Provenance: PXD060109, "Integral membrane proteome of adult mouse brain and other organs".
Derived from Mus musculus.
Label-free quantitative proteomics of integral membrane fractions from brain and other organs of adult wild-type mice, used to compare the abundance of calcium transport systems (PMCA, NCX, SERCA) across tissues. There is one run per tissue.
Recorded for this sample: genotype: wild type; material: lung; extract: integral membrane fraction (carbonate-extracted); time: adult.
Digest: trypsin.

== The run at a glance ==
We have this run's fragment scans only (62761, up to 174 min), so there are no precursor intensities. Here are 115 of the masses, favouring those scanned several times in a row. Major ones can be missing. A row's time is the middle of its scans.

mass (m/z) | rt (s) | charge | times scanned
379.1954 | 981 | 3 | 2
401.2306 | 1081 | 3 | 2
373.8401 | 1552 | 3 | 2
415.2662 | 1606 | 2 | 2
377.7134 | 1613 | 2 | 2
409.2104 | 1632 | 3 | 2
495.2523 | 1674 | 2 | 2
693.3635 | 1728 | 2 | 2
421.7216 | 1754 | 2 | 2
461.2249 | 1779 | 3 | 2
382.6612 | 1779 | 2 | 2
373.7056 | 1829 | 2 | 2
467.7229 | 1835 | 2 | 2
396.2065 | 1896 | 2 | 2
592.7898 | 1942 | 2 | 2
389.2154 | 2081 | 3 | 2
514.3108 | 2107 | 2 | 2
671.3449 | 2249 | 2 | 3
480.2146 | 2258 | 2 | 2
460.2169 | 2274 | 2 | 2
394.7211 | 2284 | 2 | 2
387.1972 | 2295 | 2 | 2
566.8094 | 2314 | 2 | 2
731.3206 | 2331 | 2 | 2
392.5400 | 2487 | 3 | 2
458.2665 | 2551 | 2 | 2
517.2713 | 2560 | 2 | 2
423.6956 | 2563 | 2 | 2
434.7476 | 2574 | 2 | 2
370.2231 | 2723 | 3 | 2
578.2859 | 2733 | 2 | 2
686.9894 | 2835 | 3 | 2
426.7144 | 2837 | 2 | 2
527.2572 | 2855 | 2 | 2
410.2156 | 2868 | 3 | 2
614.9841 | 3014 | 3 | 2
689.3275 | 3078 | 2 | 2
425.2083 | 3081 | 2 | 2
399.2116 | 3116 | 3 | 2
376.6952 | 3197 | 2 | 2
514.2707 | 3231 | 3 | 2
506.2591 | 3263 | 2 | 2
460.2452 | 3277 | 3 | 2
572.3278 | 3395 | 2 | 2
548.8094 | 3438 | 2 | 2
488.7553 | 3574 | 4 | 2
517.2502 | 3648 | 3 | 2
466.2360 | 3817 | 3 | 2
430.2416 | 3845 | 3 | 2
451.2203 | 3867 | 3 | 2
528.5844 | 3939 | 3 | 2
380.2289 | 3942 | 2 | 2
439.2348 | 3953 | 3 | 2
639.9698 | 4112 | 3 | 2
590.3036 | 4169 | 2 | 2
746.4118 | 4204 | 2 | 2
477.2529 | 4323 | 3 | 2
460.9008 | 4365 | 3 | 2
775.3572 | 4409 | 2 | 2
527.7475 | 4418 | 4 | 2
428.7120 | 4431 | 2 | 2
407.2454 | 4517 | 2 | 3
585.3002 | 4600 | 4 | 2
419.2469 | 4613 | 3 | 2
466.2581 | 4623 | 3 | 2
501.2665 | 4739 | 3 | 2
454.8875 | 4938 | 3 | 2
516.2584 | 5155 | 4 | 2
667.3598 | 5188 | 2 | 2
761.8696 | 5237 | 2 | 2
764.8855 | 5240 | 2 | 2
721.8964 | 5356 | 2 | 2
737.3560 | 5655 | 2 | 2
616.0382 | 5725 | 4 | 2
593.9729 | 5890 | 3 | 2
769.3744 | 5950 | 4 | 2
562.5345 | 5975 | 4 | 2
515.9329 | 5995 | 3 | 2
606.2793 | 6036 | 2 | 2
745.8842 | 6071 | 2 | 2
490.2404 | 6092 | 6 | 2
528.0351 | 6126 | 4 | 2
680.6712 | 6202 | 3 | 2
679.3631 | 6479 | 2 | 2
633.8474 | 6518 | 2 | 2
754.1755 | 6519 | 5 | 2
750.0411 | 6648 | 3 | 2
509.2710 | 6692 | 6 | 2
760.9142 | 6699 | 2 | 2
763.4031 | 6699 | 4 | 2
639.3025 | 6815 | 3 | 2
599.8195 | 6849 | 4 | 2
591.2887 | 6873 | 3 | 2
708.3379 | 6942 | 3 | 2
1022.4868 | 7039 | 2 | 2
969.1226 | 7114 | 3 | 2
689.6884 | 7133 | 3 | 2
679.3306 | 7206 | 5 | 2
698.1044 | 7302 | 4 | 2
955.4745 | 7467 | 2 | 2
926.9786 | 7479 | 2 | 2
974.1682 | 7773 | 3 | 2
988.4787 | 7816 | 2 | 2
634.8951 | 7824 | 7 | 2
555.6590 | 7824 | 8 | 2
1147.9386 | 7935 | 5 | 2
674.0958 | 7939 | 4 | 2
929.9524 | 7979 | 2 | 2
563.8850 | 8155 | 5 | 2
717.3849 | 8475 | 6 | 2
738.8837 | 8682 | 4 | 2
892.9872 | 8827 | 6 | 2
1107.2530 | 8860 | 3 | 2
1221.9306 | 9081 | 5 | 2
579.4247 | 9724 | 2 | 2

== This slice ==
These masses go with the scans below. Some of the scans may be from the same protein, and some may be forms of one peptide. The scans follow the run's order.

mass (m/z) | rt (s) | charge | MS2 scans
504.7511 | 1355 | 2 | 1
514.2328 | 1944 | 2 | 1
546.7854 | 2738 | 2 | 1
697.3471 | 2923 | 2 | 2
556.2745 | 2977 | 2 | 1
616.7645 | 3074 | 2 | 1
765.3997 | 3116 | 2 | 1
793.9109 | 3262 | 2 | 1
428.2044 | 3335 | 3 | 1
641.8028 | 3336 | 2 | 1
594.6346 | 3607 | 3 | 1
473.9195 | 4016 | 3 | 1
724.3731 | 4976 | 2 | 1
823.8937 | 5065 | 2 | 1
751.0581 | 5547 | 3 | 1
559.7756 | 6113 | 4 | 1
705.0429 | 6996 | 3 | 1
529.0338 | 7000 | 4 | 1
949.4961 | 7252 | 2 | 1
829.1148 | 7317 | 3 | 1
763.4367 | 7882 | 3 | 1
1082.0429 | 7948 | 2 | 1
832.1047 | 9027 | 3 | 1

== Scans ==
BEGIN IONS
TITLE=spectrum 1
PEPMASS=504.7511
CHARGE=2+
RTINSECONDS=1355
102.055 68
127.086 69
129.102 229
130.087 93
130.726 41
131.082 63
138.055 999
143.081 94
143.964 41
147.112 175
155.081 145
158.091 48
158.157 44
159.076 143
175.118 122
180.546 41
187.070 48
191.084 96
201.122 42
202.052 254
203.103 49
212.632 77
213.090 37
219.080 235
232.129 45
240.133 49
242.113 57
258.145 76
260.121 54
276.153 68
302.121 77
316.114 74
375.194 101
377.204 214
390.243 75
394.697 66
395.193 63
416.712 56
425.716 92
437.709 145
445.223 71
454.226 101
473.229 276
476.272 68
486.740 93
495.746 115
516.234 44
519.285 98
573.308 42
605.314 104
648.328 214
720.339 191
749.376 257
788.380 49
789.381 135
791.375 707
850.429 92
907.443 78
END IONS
Assigned peaks: y1 (175.118), y3 (390.243), y4 (519.285), y5 (648.328), y6 (749.376), y6++ (375.194), y7 (850.429), y7++ (425.716), y8 (907.443), y8++ (454.226), b2 (159.076), b3 (260.121), y1-NH3 (158.091), y7-H2O++ (416.712), y8-H2O++ (445.223), b3-H2O (242.113), a2 (131.082), a3 (232.129), precursor-H2O++ (495.746), imm E (102.055)
Proposed peptide: TGTTEESKR
How sure: almost certain, 99%
From: Collagen, type VI, alpha 3 (Col6a3, J3QQ16)

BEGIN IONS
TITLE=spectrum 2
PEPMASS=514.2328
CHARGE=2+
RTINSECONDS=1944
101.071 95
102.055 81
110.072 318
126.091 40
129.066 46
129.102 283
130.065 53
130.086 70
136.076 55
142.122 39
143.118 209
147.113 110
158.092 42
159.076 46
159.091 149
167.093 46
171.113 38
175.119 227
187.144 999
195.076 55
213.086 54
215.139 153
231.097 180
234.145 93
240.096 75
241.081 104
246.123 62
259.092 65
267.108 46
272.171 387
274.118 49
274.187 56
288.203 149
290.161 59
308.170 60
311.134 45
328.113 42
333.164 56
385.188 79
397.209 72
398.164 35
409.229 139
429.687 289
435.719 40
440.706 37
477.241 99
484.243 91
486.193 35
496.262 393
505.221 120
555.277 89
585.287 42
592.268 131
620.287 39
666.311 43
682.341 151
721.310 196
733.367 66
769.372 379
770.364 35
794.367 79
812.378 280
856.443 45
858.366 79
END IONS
Assigned peaks: y1 (175.119), y2 (272.171), y3 (409.229), y4 (496.262), y5 (682.341), y6 (769.372), y6++ (385.188), b2 (259.092), y1-NH3 (158.092), y5-NH3++ (333.164), y7-H2O++ (440.706), b2-H2O (241.081), b3-H2O (328.113), a1 (102.055), a2 (231.097), precursor-H2O++ (505.221), imm H (110.072), imm W (159.091)
Proposed peptide: EESWSHPR
How sure: almost certain, 99%
From: Endothelial cell-selective adhesion molecule (Esam, Q925F2)

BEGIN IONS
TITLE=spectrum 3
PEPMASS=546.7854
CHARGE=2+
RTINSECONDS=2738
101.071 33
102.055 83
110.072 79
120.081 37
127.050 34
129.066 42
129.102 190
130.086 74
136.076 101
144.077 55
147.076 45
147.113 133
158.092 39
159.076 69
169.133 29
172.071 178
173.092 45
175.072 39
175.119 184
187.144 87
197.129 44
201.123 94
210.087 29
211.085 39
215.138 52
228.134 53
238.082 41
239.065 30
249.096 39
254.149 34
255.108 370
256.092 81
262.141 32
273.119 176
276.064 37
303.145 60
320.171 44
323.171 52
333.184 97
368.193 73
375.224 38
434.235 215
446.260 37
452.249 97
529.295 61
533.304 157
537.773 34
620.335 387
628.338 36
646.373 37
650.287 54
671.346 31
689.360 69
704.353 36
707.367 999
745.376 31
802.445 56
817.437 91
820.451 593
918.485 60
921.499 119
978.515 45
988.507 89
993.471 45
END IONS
Assigned peaks: y1 (175.119), y3 (333.184), y4 (434.235), y5 (533.304), y6 (620.335), y7 (707.367), y8 (820.451), y9 (921.499), y10 (978.515), b2 (172.071), b3 (273.119), y1-NH3 (158.092), y7-H2O (689.360), y8-H2O (802.445), y9-H2O++ (452.249), b3-H2O (255.108), b3-NH3 (256.092), b4-H2O (368.193), a2 (144.077), internal-SS-CO (147.076), internal-GT (159.076), internal-SS (175.072), internal-TL-CO (187.144), internal-TL-H2O (197.129), internal-LS (201.123), internal-TL (215.138)
Proposed peptide: NGTLSSVTSAR
How sure: almost certain, 99%
From: Endothelial cell-selective adhesion molecule (Esam, Q925F2)

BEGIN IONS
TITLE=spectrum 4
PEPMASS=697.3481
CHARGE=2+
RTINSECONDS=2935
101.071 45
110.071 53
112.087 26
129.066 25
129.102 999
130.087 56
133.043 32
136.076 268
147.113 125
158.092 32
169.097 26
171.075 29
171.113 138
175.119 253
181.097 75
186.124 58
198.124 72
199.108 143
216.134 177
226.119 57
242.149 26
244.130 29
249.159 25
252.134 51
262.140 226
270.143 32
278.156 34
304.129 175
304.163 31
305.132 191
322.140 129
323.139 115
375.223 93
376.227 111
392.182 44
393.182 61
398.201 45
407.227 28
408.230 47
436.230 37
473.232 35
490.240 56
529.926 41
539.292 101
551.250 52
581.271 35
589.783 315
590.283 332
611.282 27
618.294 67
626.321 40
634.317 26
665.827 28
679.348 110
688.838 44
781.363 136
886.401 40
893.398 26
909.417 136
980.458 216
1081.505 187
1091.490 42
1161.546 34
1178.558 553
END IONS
Assigned peaks: y1 (175.119), y2 (304.163), y3 (490.240), y4 (618.294), y5 (781.363), y6 (909.417), y7 (980.458), y8 (1081.505), y9 (1178.558), y9++ (589.783), b2 (216.134), y1-NH3 (158.092), y9-NH3++ (581.271), b2-H2O (198.124), b2-NH3 (199.108), precursor-NH3++ (688.838), internal-PTA-H2O (252.134), internal-PTA (270.143), internal-PTAQ (398.201), imm Q (101.071), imm R-NH3 (112.087), imm Y (136.076), y9++ iso1 (590.283)
Proposed peptide: SKPTAQYQWER
How sure: almost certain, 99%
From: Endothelial cell-selective adhesion molecule (Esam, Q925F2)

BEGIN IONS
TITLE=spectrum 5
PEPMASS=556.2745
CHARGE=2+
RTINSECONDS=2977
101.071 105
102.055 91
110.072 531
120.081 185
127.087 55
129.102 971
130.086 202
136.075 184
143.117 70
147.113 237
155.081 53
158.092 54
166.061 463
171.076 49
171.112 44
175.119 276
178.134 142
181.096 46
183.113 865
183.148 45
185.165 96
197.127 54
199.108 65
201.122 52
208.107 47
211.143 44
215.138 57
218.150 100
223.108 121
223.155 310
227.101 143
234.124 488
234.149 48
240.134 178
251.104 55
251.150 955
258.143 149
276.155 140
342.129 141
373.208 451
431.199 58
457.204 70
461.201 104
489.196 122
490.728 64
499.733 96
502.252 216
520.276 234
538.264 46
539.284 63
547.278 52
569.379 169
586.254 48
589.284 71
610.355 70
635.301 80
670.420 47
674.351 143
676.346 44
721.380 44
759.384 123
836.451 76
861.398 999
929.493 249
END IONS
Assigned peaks: y1 (147.113), y2 (276.155), y3 (373.208), y4 (520.276), y5 (635.301), y7 (861.398), y7++ (431.199), y8++ (499.733), b2 (251.150), y1-H2O (129.102), y1-NH3 (130.086), y2-H2O (258.143), y8-H2O++ (490.728), a2 (223.155), internal-PE-CO (199.108), internal-PE (227.101), internal-PED (342.129), internal-PEDF (489.196), internal-PEDFP (586.254), imm E (102.055), imm H (110.072), imm F (120.081)
Proposed peptide: LHPEDFPEK
How sure: almost certain, 99%
From: NADH dehydrogenase [ubiquinone] 1 subunit C2 (Ndufc2, Q9CQ54)

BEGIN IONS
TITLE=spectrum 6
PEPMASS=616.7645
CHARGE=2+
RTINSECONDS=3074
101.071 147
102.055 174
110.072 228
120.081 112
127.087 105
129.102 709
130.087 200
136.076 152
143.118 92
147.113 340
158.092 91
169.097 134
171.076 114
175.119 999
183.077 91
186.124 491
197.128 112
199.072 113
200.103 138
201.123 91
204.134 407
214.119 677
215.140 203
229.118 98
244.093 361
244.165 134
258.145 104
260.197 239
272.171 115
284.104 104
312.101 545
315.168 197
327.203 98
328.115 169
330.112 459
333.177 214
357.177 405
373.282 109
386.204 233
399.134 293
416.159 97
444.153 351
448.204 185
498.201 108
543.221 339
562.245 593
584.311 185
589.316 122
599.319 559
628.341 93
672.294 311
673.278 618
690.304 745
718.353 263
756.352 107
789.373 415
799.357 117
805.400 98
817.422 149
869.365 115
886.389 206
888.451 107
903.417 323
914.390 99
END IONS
Assigned peaks: y1 (147.113), y2 (204.134), y3 (333.177), y4 (448.204), y5 (562.245), y6 (690.304), y7 (789.373), y8 (903.417), b3 (330.112), b4 (444.153), b5 (543.221), y1-H2O (129.102), y1-NH3 (130.087), y2-H2O (186.124), y3-H2O (315.168), y6-H2O (672.294), y6-NH3 (673.278), y8-NH3 (886.389), b3-H2O (312.101), a4 (416.159), internal-VN (214.119), imm Q (101.071), imm E (102.055)
Proposed peptide: C(pyrocam)SVNVQNDEGK
How sure: more likely than not, 70%
From: Endothelial cell-selective adhesion molecule (Esam, Q925F2), if the peptide is right

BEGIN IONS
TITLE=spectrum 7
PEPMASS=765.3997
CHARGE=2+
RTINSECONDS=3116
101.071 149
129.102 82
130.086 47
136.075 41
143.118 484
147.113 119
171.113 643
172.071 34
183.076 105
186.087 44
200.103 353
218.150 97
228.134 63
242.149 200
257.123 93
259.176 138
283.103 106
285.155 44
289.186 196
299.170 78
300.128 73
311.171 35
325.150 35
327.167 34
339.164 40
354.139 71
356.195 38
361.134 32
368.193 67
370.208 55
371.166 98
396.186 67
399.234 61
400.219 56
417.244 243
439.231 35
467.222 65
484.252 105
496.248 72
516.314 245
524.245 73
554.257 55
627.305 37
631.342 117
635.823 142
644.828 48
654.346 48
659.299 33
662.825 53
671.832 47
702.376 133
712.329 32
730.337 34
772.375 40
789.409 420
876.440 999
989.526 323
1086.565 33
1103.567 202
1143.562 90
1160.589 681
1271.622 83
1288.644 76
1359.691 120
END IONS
Assigned peaks: y1 (147.113), y2 (218.150), y3 (289.186), y4 (417.244), y5 (516.314), y6 (631.342), y7 (702.376), y8 (789.409), y9 (876.440), y10 (989.526), y11 (1103.567), y12 (1160.589), y13 (1288.644), y13++ (644.828), y14 (1359.691), b2 (171.113), b3 (242.149), b4 (370.208), y1-H2O (129.102), y1-NH3 (130.086), y4-H2O (399.234), y4-NH3 (400.219), y8-NH3 (772.375), y12-NH3 (1143.562), y13-NH3 (1271.622), y13-H2O++ (635.823), y14-NH3++ (671.832), b6-NH3 (524.245), a2 (143.118), internal-GN (172.071), internal-QG (186.087), internal-AQ (200.103), internal-NL (228.134), internal-AQG (257.123), internal-GNL (285.155), internal-VAQ (299.170), internal-QGN (300.128), internal-VAQG (356.195), internal-SSAD (361.134), internal-AQGN (371.166), imm Q (101.071)
Proposed peptide: AVAQGNLSSADVQAAK
How sure: almost certain, 99%
From: Cytochrome b-c1 complex subunit 2, mitochondrial (Uqcrc2, Q9DB77)

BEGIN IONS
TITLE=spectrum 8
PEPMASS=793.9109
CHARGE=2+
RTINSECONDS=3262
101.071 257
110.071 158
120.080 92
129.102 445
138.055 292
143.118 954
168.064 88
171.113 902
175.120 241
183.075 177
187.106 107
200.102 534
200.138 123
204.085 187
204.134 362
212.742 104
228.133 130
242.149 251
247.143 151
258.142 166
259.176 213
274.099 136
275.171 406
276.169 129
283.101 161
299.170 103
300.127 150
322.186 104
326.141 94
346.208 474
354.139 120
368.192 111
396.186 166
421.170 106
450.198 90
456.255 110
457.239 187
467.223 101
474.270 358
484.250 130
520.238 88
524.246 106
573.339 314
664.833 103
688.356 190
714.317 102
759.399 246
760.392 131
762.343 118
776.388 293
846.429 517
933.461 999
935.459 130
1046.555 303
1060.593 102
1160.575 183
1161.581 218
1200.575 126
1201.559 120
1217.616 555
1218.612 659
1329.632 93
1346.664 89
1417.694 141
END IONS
Assigned peaks: -
Proposed peptide: unknown

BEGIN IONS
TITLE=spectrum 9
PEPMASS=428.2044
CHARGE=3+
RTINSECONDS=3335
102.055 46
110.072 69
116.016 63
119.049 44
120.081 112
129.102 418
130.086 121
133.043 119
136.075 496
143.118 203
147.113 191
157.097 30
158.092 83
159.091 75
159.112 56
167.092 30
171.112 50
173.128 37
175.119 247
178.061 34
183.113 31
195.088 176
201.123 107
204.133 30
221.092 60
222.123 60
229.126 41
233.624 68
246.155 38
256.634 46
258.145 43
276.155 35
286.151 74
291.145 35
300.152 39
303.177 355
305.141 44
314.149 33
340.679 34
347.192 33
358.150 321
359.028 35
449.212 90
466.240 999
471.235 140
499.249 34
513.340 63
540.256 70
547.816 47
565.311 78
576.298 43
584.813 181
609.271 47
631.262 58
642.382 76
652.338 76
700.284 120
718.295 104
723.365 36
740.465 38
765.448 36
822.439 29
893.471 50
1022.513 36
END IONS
Assigned peaks: y1 (175.119), y2 (246.155), y3 (303.177), y4 (466.240), y4++ (233.624), y5 (565.311), y6 (652.338), b2 (195.088), b3 (358.150), b4 (471.235), b5 (631.262), b6 (718.295), y1-NH3 (158.092), y2-NH3 (229.126), y3-NH3 (286.151), y4-NH3 (449.212), b6-H2O (700.284), a2 (167.092), internal-YG (221.092), imm H (110.072), imm C(cam) (133.043), imm Y (136.075)
Proposed peptide: GHYLC(cam)SVYGAR
How sure: almost certain, 99%
From: Dehydrogenase/reductase SDR family member 1 (Dhrs1, Q99L04)

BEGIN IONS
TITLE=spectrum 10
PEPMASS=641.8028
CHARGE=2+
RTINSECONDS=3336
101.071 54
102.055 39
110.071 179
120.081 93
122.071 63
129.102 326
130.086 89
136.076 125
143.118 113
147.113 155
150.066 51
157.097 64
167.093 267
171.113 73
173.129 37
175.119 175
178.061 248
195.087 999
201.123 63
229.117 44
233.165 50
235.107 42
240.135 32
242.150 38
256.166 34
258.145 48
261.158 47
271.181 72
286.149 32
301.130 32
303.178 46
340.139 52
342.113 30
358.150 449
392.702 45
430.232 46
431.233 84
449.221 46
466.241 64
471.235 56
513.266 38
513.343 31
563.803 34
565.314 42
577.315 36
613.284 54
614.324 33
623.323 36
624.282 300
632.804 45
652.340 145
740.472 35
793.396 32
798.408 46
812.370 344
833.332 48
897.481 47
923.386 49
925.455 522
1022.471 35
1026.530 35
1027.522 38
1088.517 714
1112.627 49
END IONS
The same neutral mass as scan 9, in a different charge state and at about the same time. The peaks in common include scan 9's b2, b3, b4, y1, y3, y4, y5 and y6.
Assigned peaks: y1 (175.119), y3 (303.178), y4 (466.241), y5 (565.314), y6 (652.340), y7 (812.370), y8 (925.455), y9 (1088.517), b2 (195.087), b3 (358.150), b4 (471.235), y3-NH3 (286.149), b3-H2O (340.139), a2 (167.093), precursor-H2O++ (632.804), internal-HY (301.130), imm H (110.071), imm Y (136.076)
Proposed peptide: GHYLC(cam)SVYGAR
How sure: almost certain, 99%
From: Dehydrogenase/reductase SDR family member 1 (Dhrs1, Q99L04)

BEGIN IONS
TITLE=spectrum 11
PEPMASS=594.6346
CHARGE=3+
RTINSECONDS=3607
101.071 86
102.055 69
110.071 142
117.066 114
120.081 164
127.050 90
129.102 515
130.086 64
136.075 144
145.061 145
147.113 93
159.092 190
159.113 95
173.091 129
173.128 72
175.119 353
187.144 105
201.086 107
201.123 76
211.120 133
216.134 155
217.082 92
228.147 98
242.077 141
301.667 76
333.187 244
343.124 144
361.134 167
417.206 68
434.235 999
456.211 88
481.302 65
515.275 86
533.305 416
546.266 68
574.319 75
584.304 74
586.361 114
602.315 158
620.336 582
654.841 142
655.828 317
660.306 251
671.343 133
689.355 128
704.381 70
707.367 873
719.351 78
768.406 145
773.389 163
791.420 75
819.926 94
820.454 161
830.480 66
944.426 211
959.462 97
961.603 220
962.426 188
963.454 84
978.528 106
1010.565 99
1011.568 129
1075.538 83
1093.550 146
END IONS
Against scan 3, the neutral mass is about 689.33 Da heavier. Shared peaks include scan 3's y1, y3, y4, y5, y6, y7, y8 and y10.
Assigned peaks: y1 (175.119), y3 (333.187), y4 (434.235), y5 (533.305), y6 (620.336), y7 (707.367), y8 (820.454), y10 (978.528), y11 (1093.550), y13++ (654.841), b2 (145.061), b4 (361.134), b11 (1075.538), y2-H2O (228.147), y4-NH3 (417.206), y6-H2O++ (301.667), b2-H2O (127.050), b3-H2O (242.077), b4-H2O (343.124), b5-H2O (456.211), b7-H2O (671.343), b10-H2O (944.426), a2 (117.066), internal-IS-CO (173.128), internal-IS (201.123), internal-SK (216.134), internal-DT (217.082)
Proposed peptide: GSDTISKN(deam)GTLSSVTSAR
How sure: highly likely, 95%
From: Endothelial cell-selective adhesion molecule (Esam, Q925F2)

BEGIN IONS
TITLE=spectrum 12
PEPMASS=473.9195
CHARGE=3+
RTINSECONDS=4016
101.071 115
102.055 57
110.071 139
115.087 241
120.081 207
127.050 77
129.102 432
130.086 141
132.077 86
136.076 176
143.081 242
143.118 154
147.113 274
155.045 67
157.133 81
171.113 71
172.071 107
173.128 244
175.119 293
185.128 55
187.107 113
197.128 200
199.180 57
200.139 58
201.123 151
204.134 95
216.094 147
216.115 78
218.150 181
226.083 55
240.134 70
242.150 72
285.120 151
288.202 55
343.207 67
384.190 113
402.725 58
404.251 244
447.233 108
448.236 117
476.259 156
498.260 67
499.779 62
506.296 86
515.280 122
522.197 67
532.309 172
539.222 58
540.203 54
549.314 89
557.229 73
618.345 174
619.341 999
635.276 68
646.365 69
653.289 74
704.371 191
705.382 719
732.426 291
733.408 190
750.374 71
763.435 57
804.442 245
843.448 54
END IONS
Assigned peaks: y1 (147.113), y2 (218.150), y4 (404.251), y5 (532.309), y6 (619.341), y7 (732.426), b2 (172.071), y1-H2O (129.102), y1-NH3 (130.086), y2-H2O (200.139), y2-NH3 (201.123), y5-NH3 (515.280), b2-NH3 (155.045), b6-H2O (557.229), imm Q (101.071)
Proposed peptide: GNNTTSLLSQSVAK
How sure: almost certain, 99%
From: Cytochrome b-c1 complex subunit 2, mitochondrial (Uqcrc2, Q9DB77)

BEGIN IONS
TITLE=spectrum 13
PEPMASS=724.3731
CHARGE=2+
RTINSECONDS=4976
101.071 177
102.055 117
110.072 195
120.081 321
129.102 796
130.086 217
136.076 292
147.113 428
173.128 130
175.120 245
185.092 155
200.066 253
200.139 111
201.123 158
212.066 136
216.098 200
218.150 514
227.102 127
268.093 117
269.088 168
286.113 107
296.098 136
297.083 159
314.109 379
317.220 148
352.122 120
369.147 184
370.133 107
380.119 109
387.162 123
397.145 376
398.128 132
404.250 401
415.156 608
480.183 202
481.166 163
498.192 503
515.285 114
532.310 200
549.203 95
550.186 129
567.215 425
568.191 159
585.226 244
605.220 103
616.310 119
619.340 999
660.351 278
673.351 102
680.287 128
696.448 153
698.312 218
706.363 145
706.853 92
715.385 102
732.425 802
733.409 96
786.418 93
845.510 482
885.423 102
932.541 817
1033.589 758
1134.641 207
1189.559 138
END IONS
Relative to scan 12, this peptide measures about 27.99 Da heavier. The peaks in common include scan 12's y1, y2, y4, y5, y6 and y7. Shifted by that mass: that scan's b2 to 200.066.
Assigned peaks: y1 (147.113), y2 (218.150), y3 (317.220), y4 (404.250), y5 (532.310), y6 (619.340), y7 (732.425), y8 (845.510), y9 (932.541), y10 (1033.589), y11 (1134.641), b2 (200.066), b3 (314.109), b4 (415.156), y1-H2O (129.102), y1-NH3 (130.086), y2-H2O (200.139), y2-NH3 (201.123), y5-NH3 (515.285), y13-NH3++ (673.351), b3-H2O (296.098), b3-NH3 (297.083), b4-H2O (397.145), b4-NH3 (398.128), b5-H2O (498.192), b6-H2O (585.226), b7-H2O (698.312), a3 (286.113), a4 (387.162), internal-NT (216.098), imm Q (101.071)
Proposed peptide: (fo)-GNNTTSLLSQSVAK
How sure: highly likely, 90%
From: Cytochrome b-c1 complex subunit 2, mitochondrial (Uqcrc2, Q9DB77)

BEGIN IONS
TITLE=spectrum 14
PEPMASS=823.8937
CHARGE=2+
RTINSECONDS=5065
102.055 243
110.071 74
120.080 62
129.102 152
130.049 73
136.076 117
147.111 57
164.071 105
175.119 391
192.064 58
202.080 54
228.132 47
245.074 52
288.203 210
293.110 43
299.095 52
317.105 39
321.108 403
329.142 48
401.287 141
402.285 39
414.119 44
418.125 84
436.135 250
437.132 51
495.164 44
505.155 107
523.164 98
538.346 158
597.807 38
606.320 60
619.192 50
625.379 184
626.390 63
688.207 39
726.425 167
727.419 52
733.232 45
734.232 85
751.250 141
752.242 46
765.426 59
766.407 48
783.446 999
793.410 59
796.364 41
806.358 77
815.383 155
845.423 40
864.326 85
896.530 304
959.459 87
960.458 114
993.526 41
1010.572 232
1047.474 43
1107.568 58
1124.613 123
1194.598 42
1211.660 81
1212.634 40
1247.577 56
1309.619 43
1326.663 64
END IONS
Assigned peaks: y1 (175.119), y2 (288.203), y3 (401.287), y4 (538.346), y5 (625.379), y6 (726.425), y7 (783.446), y8 (896.530), y9 (1010.572), y10 (1124.613), y12 (1326.663), b1 (192.064), b2 (321.108), b3 (436.135), b4 (523.164), b6 (751.250), b3-H2O (418.125), b4-H2O (505.155), b6-NH3 (734.232), a1 (164.071), a2 (293.110), precursor-NH3++ (815.383), internal-SN (202.080), internal-NL (228.132), imm E (102.055), imm H (110.071), imm Y (136.076)
Proposed peptide: (fo)-YEDSNNLGTSHLLR
How sure: highly likely, 85%
From: Cytochrome b-c1 complex subunit 2, mitochondrial (Uqcrc2, Q9DB77)

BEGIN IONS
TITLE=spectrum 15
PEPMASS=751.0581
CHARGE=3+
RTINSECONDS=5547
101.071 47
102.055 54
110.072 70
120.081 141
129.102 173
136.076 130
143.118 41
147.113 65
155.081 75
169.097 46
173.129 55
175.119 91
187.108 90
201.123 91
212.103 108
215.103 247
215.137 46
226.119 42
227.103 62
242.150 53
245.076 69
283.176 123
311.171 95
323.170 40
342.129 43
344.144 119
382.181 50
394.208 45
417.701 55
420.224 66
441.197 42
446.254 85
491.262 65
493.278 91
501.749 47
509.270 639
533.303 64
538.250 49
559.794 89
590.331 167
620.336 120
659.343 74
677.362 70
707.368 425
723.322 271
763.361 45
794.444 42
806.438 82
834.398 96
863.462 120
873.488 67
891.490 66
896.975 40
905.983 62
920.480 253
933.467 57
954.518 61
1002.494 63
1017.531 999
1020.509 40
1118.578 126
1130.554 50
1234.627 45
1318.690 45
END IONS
Assigned peaks: y1 (175.119), y5 (533.303), y6 (620.336), y7 (707.368), y8 (806.438), y9 (863.462), y10 (920.480), y11 (1017.531), y11++ (509.270), y12 (1118.578), y12++ (559.794), y14 (1318.690), y19++ (905.983), y20++ (954.518), b2 (215.103), b3 (344.144), b4 (441.197), b5 (538.250), b7 (763.361), b8 (834.398), b9 (933.467), b10 (1020.509), b12 (1234.627), y19-H2O++ (896.975), b10-H2O (1002.494), a2 (187.108), internal-PG (155.081), internal-SL-CO (173.129), internal-SL (201.123), internal-PGG (212.103), internal-LT (215.137), internal-PQ (226.119), internal-EP (227.103), internal-DE (245.076), internal-PGGV (311.171), internal-PPQ (323.170), internal-DEP (342.129), internal-PPQA (394.208), internal-PPPQ (420.224), internal-PPPQA (491.262), internal-PPQAV (493.278), internal-PPPQAV (590.331), imm Q (101.071), imm E (102.055)
Proposed peptide: VDEPPPQAVSLTPGGVSSSALSR
How sure: almost certain, 99%
From: Endothelial cell-selective adhesion molecule (Esam, Q925F2)

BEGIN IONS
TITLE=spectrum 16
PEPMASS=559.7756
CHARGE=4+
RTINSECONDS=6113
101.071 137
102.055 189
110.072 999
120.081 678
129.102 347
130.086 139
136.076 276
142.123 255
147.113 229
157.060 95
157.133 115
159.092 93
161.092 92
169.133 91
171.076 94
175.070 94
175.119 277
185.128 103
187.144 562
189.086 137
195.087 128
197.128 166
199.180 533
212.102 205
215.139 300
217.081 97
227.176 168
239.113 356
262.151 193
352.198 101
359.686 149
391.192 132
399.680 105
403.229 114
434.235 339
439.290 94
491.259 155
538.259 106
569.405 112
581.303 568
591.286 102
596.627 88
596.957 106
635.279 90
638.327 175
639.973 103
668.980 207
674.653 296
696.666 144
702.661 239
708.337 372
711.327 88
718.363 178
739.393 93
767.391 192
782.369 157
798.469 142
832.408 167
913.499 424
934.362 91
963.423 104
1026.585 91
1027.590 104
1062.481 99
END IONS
Assigned peaks: y1 (175.119), y4 (434.235), y5 (581.303), y6 (718.363), y6++ (359.686), y7 (832.408), y12++ (782.369), y16+++ (674.653), y17+++ (708.337), b2 (215.139), b2-H2O (197.128), a2 (187.144), internal-TS-CO (161.092), internal-TS-H2O (171.076), internal-TS (189.086), internal-SE (217.081), imm Q (101.071), imm E (102.055), imm H (110.072), imm F (120.081), imm Y (136.076)
Proposed peptide: ITSEELH(cam)YFVQNHFTSAR
How sure: less likely, 35%
From: Cytochrome b-c1 complex subunit 2, mitochondrial (Uqcrc2, Q9DB77), if the peptide is right

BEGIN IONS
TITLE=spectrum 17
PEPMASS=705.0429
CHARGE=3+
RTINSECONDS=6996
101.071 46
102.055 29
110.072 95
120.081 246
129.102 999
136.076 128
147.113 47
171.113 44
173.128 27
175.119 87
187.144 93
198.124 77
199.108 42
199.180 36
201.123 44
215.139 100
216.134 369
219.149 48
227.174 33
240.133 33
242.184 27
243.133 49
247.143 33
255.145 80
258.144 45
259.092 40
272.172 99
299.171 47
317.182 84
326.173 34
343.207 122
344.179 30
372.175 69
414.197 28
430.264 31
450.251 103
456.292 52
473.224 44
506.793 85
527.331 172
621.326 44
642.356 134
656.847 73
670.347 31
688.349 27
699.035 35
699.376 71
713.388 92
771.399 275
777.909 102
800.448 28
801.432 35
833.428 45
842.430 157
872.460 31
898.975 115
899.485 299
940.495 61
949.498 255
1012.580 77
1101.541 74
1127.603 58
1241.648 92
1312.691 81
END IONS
Assigned peaks: y1 (175.119), y2 (272.172), y3 (343.207), y4 (456.292), y5 (527.331), y6 (642.356), y7 (771.399), y8 (899.485), y8++ (450.251), y9 (1012.580), y9++ (506.793), y10 (1127.603), y11 (1241.648), y11++ (621.326), y12 (1312.691), y12++ (656.847), y13++ (713.388), y14++ (777.909), y15++ (842.430), y16++ (898.975), y17++ (949.498), b2 (216.134), b3 (317.182), b4 (430.264), b6 (688.349), b7 (801.432), b10 (1101.541), y2-NH3 (255.145), y15-H2O++ (833.428), y17-H2O++ (940.495), b2-H2O (198.124), b2-NH3 (199.108), b3-H2O (299.171), b6-H2O (670.347), precursor-H2O+++ (699.035), internal-TL-CO (187.144), internal-TL (215.139), internal-KE-H2O (240.133), internal-IK (242.184), internal-LE (243.133), internal-KE (258.144), internal-EE (259.092), internal-TLE-H2O (326.173), internal-TLE (344.179), internal-LEE (372.175), internal-LAND (414.197), internal-TLEE (473.224), imm E (102.055), precursor-H2O+++ iso1 (699.376)
Proposed peptide: SKTLEELANDIKEDAIAPR
How sure: almost certain, 99%
From: Endothelial cell-selective adhesion molecule (Esam, Q925F2)

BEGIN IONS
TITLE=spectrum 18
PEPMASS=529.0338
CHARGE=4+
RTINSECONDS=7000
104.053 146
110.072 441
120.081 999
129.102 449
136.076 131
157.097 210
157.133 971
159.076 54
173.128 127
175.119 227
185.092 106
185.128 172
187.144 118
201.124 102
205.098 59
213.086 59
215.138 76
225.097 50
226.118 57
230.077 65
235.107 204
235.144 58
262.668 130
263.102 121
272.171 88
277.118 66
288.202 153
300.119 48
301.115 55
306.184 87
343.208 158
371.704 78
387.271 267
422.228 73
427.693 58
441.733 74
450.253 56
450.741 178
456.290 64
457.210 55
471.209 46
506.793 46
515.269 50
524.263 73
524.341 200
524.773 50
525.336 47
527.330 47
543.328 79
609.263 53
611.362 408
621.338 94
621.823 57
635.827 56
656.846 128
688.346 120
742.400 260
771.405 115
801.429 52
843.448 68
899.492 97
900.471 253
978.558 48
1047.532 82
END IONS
Same neutral mass as scan 17, at another charge and at about the same time. Shared peaks include scan 17's y3, y4, y5, y7, y8, y8++, y9++ and y12++.
Assigned peaks: y1 (175.119), y2 (272.171), y3 (343.208), y4 (456.290), y5 (527.330), y7 (771.405), y8 (899.492), y8++ (450.253), y9++ (506.793), y12++ (656.846), b6 (688.346), b7 (801.429), y8-NH3++ (441.733), precursor-NH3++++ (524.773)
Proposed peptide: SKTLEELANDIKEDAIAPR
How sure: almost certain, 99%
From: Endothelial cell-selective adhesion molecule (Esam, Q925F2)
Likely also present: AISPDKDNFHFEVKDDFDFGTMSHVIR (6+), giving b2 (185.128), y2 (288.202), y3 (387.271), y5 (611.362), y6 (742.400), y7 (843.448), y8 (900.471)

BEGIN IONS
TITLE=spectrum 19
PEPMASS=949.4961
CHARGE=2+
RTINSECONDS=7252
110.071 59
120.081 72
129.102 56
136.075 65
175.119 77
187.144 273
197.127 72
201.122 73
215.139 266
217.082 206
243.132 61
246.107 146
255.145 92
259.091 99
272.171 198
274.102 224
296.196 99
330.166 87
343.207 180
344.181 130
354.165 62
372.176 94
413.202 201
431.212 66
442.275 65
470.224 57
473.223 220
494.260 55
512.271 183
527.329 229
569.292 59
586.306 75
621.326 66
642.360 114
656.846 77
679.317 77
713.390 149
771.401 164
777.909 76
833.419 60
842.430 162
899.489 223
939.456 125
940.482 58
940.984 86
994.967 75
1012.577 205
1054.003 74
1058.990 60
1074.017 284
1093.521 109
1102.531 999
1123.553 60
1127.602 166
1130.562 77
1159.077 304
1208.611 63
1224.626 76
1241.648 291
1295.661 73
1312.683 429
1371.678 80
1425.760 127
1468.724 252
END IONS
Relative to scan 18, this peptide measures about 215.13 Da lighter. Shared peaks include that scan's y1, y2, y3, y5, y8 and y12++. Moved by the same mass: scan 18's b6 to 473.223 (b4 here), b7 to 586.306 (b5 here).
Assigned peaks: y1 (175.119), y2 (272.171), y3 (343.207), y5 (527.329), y6 (642.360), y8 (899.489), y9 (1012.577), y11 (1241.648), y11++ (621.326), y12 (1312.683), y12++ (656.846), y13 (1425.760), y13++ (713.390), y14++ (777.909), y15++ (842.430), b2 (215.139), b3 (344.181), b4 (473.223), b5 (586.306), b10 (1127.602), y2-NH3 (255.145), y11-NH3 (1224.626), y12-NH3 (1295.661), y15-H2O++ (833.419), b2-H2O (197.127), a2 (187.144), precursor-H2O++ (940.482), precursor-NH3++ (940.984), internal-LE (243.132), internal-EE (259.091), internal-LEE-H2O (354.165), internal-LEE (372.176)
Proposed peptide: TLEELANDIKEDAIAPR
How sure: almost certain, 99%
From: Endothelial cell-selective adhesion molecule (Esam, Q925F2)

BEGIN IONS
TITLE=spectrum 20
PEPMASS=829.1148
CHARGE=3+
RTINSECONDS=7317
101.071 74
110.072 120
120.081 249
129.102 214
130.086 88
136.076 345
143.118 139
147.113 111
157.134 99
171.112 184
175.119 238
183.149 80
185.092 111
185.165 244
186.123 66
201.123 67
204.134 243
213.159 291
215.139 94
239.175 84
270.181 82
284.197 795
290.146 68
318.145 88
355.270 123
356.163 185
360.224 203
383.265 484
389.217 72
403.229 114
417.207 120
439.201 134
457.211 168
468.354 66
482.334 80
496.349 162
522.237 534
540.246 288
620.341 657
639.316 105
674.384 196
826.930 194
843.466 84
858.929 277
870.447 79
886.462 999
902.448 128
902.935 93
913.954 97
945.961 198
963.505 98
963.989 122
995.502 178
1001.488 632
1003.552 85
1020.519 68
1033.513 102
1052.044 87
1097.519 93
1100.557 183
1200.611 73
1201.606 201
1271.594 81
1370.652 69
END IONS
Assigned peaks: y1 (147.113), y2 (204.134), y4 (360.224), y6 (620.341), y16++ (858.929), y17++ (902.448), y18++ (945.961), y19++ (995.502), y20++ (1052.044), b2 (171.112), b3 (284.197), b4 (383.265), b5 (496.349), y1-H2O (129.102), y1-NH3 (130.086), y2-H2O (186.123), y11-CH4SO (1200.611), y16-CH4SO++ (826.930), y17-CH4SO++ (870.447), a2 (143.118), a4 (355.270), a5 (468.354), internal-SP (185.092), internal-IV-CO (185.165), internal-IV (213.159), internal-PYG (318.145), imm Q (101.071), imm H (110.072), imm F (120.081), imm Y (136.076)
Proposed peptide: GLIVIVSSPGGLQHM(ox)FNVPYGVGK
How sure: almost certain, 99%
From: Dehydrogenase/reductase SDR family member 1 (Dhrs1, Q99L04)

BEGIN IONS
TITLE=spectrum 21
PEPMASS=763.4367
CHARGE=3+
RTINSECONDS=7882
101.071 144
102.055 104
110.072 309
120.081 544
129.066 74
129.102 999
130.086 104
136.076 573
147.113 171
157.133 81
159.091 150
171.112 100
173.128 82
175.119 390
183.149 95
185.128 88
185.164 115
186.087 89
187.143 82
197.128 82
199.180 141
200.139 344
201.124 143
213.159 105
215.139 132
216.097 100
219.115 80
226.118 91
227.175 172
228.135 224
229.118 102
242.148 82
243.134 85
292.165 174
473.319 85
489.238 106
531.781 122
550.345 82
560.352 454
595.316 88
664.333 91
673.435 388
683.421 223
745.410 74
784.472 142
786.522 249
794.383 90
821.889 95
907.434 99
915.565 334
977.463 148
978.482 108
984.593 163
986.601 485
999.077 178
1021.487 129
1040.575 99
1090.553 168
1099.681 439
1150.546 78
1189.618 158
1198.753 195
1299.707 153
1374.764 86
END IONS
Assigned peaks: y1 (175.119), y4 (473.319), y5 (560.352), y6 (673.435), y7 (786.522), y8 (915.565), y9 (986.601), y10 (1099.681), y10++ (550.345), y11 (1198.753), y19++ (999.077), b2 (292.165), b6 (664.333), b9 (977.463), b9++ (489.238), b10 (1090.553), b11 (1189.618), b11++ (595.316), y13-NH3++ (683.421), internal-AL-CO (157.133), internal-AV (171.112), internal-LS-CO (173.128), internal-AL (185.128), internal-LV-CO (185.164), internal-NA (186.087), internal-LL-CO (199.180), internal-VQ-CO (200.139), internal-LS (201.124), internal-LV (213.159), internal-EL-CO (215.139), internal-LL (227.175), internal-VQ (228.135), internal-EL (243.134), imm Q (101.071), imm E (102.055), imm Y (136.076)
Proposed peptide: YKGESVQNALVLAELLSAVKR
How sure: almost certain, 99%
From: Transmembrane protein 87A (Tmem87a, Q8BXN9)

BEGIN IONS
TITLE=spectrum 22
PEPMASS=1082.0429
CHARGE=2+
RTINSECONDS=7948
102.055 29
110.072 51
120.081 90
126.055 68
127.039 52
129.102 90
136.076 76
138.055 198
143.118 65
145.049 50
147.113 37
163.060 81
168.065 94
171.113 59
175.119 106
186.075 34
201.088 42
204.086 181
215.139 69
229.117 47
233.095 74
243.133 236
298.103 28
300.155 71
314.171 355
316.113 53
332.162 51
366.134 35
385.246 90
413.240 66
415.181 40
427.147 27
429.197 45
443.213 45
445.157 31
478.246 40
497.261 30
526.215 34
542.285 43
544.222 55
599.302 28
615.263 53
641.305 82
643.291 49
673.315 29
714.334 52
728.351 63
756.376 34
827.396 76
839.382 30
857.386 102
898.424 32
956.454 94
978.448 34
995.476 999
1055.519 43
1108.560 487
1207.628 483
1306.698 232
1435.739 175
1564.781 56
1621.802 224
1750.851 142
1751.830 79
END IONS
Assigned peaks: y1 (175.119), y4 (478.246), y5 (641.305), y7 (898.424), y8 (995.476), y9 (1108.560), y10 (1207.628), y11 (1306.698), y12 (1435.739), y13 (1564.781), y14 (1621.802), y15 (1750.851), b2 (243.133), b3 (314.171), b4 (413.240), b5 (542.285), b6 (599.302), b7 (728.351), b8 (857.386), b9 (956.454), b10 (1055.519), y8-NH3 (978.448), b8-H2O (839.382), a2 (215.139), a4 (385.246), internal-AV-CO (143.118), internal-AV (171.113), internal-EA (201.088), internal-VE (229.117), internal-TM (233.095), internal-EGE-H2O (298.103), internal-EAV (300.155), internal-EGE (316.113), internal-VEGE (415.181), internal-EAVE (429.197), internal-EGEE (445.157), imm E (102.055), imm Y (136.076)
Proposed peptide: LEAVEGEEVVLPAWYTMAR
How sure: almost certain, 99%
From: Endothelial cell-selective adhesion molecule (Esam, Q925F2)

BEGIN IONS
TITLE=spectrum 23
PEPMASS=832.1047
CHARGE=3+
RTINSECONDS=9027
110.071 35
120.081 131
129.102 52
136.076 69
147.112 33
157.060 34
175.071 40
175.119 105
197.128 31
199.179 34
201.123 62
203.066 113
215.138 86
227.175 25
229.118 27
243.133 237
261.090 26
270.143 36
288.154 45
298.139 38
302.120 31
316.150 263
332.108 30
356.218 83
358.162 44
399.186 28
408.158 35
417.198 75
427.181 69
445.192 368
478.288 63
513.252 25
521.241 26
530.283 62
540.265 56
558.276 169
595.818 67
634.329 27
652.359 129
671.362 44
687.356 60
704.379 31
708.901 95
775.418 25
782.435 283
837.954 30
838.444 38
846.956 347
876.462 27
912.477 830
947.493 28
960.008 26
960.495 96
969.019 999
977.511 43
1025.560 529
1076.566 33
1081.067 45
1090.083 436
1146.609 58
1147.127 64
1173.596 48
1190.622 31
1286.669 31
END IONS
Assigned peaks: y1 (175.119), y3 (478.288), y5 (704.379), y6 (775.418), y7 (876.462), y8 (977.511), y10 (1190.622), y10++ (595.818), y11++ (652.359), y12++ (708.901), y13++ (782.435), y14++ (846.956), y15++ (912.477), y16++ (969.019), y17++ (1025.560), y18++ (1090.083), b2 (203.066), b3 (316.150), b4 (445.192), b5 (558.276), b6 (671.362), y5-NH3 (687.356), y8-NH3 (960.495), y9-NH3++ (530.283), y14-H2O++ (837.954), y14-NH3++ (838.444), y16-H2O++ (960.008), y18-H2O++ (1081.067), b3-H2O (298.139), b4-H2O (427.181), b5-H2O (540.265), b11-H2O (1286.669), a2 (175.071), a3 (288.154), a4 (417.198), internal-IL-CO (199.179), internal-VT (201.123), internal-IE-CO (215.138), internal-IL (227.175), internal-DI (229.118), internal-IE (243.133), internal-ME (261.090), internal-TAP (270.143), internal-IEI (356.218), internal-DIE (358.162), internal-TAPE (399.186), internal-MEF (408.158), internal-LMEF (521.241), imm F (120.081)
Proposed peptide: SDIEILMEFLLNVTTAPEFRR
How sure: almost certain, 99%
From: Cytochrome b-c1 complex subunit 2, mitochondrial (Uqcrc2, Q9DB77)

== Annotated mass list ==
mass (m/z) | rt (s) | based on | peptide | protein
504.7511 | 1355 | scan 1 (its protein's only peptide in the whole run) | TGTTEESKR | Col6a3 (rests on one peptide)
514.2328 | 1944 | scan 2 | EESWSHPR | Esam
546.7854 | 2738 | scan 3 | NGTLSSVTSAR | Esam
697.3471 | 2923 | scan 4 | SKPTAQYQWER | Esam
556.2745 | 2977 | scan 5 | LHPEDFPEK | Ndufc2
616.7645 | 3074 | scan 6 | C(pyrocam)SVNVQNDEGK (uncertain) | Esam, if the peptide is right
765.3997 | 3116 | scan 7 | AVAQGNLSSADVQAAK | Uqcrc2
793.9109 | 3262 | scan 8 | unknown | -
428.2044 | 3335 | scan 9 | GHYLC(cam)SVYGAR | Dhrs1
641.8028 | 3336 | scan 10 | GHYLC(cam)SVYGAR | Dhrs1
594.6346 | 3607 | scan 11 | GSDTISKN(deam)GTLSSVTSAR | Esam
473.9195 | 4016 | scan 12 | GNNTTSLLSQSVAK | Uqcrc2
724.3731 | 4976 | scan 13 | (fo)-GNNTTSLLSQSVAK | Uqcrc2
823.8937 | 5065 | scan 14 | (fo)-YEDSNNLGTSHLLR | Uqcrc2
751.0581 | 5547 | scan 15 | VDEPPPQAVSLTPGGVSSSALSR | Esam
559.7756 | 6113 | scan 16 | ITSEELH(cam)YFVQNHFTSAR (only a guess) | Uqcrc2, if the peptide is right
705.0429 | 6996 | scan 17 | SKTLEELANDIKEDAIAPR | Esam
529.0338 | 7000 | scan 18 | SKTLEELANDIKEDAIAPR | Esam
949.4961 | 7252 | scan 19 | TLEELANDIKEDAIAPR | Esam
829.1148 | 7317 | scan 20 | GLIVIVSSPGGLQHM(ox)FNVPYGVGK | Dhrs1
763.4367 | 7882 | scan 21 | YKGESVQNALVLAELLSAVKR | Tmem87a
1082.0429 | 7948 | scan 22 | LEAVEGEEVVLPAWYTMAR | Esam
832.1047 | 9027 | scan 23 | SDIEILMEFLLNVTTAPEFRR | Uqcrc2

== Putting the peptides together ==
- Scans 2, 3, 4, 11, 15, 17, 18, 19 and 22: 8 peptides of Endothelial cell-selective adhesion molecule (Esam, Q925F2). These scans cover residues 42-68, 182-192, 278-296, 303-320 and 354-376 of its 394 residues. Scan 6 may belong here too.
- Scans 7, 12, 13, 14 and 23: 4 peptides of Cytochrome b-c1 complex subunit 2, mitochondrial (Uqcrc2, Q9DB77). These scans cover residues 71-84, 128-148, 302-315 and 360-375 of its 453 residues. Scan 16 may belong here too.
- Scans 9, 10 and 20: 2 peptides of Dehydrogenase/reductase SDR family member 1 (Dhrs1, Q99L04). These scans cover residues 126-136 and 144-167 of its 313 residues.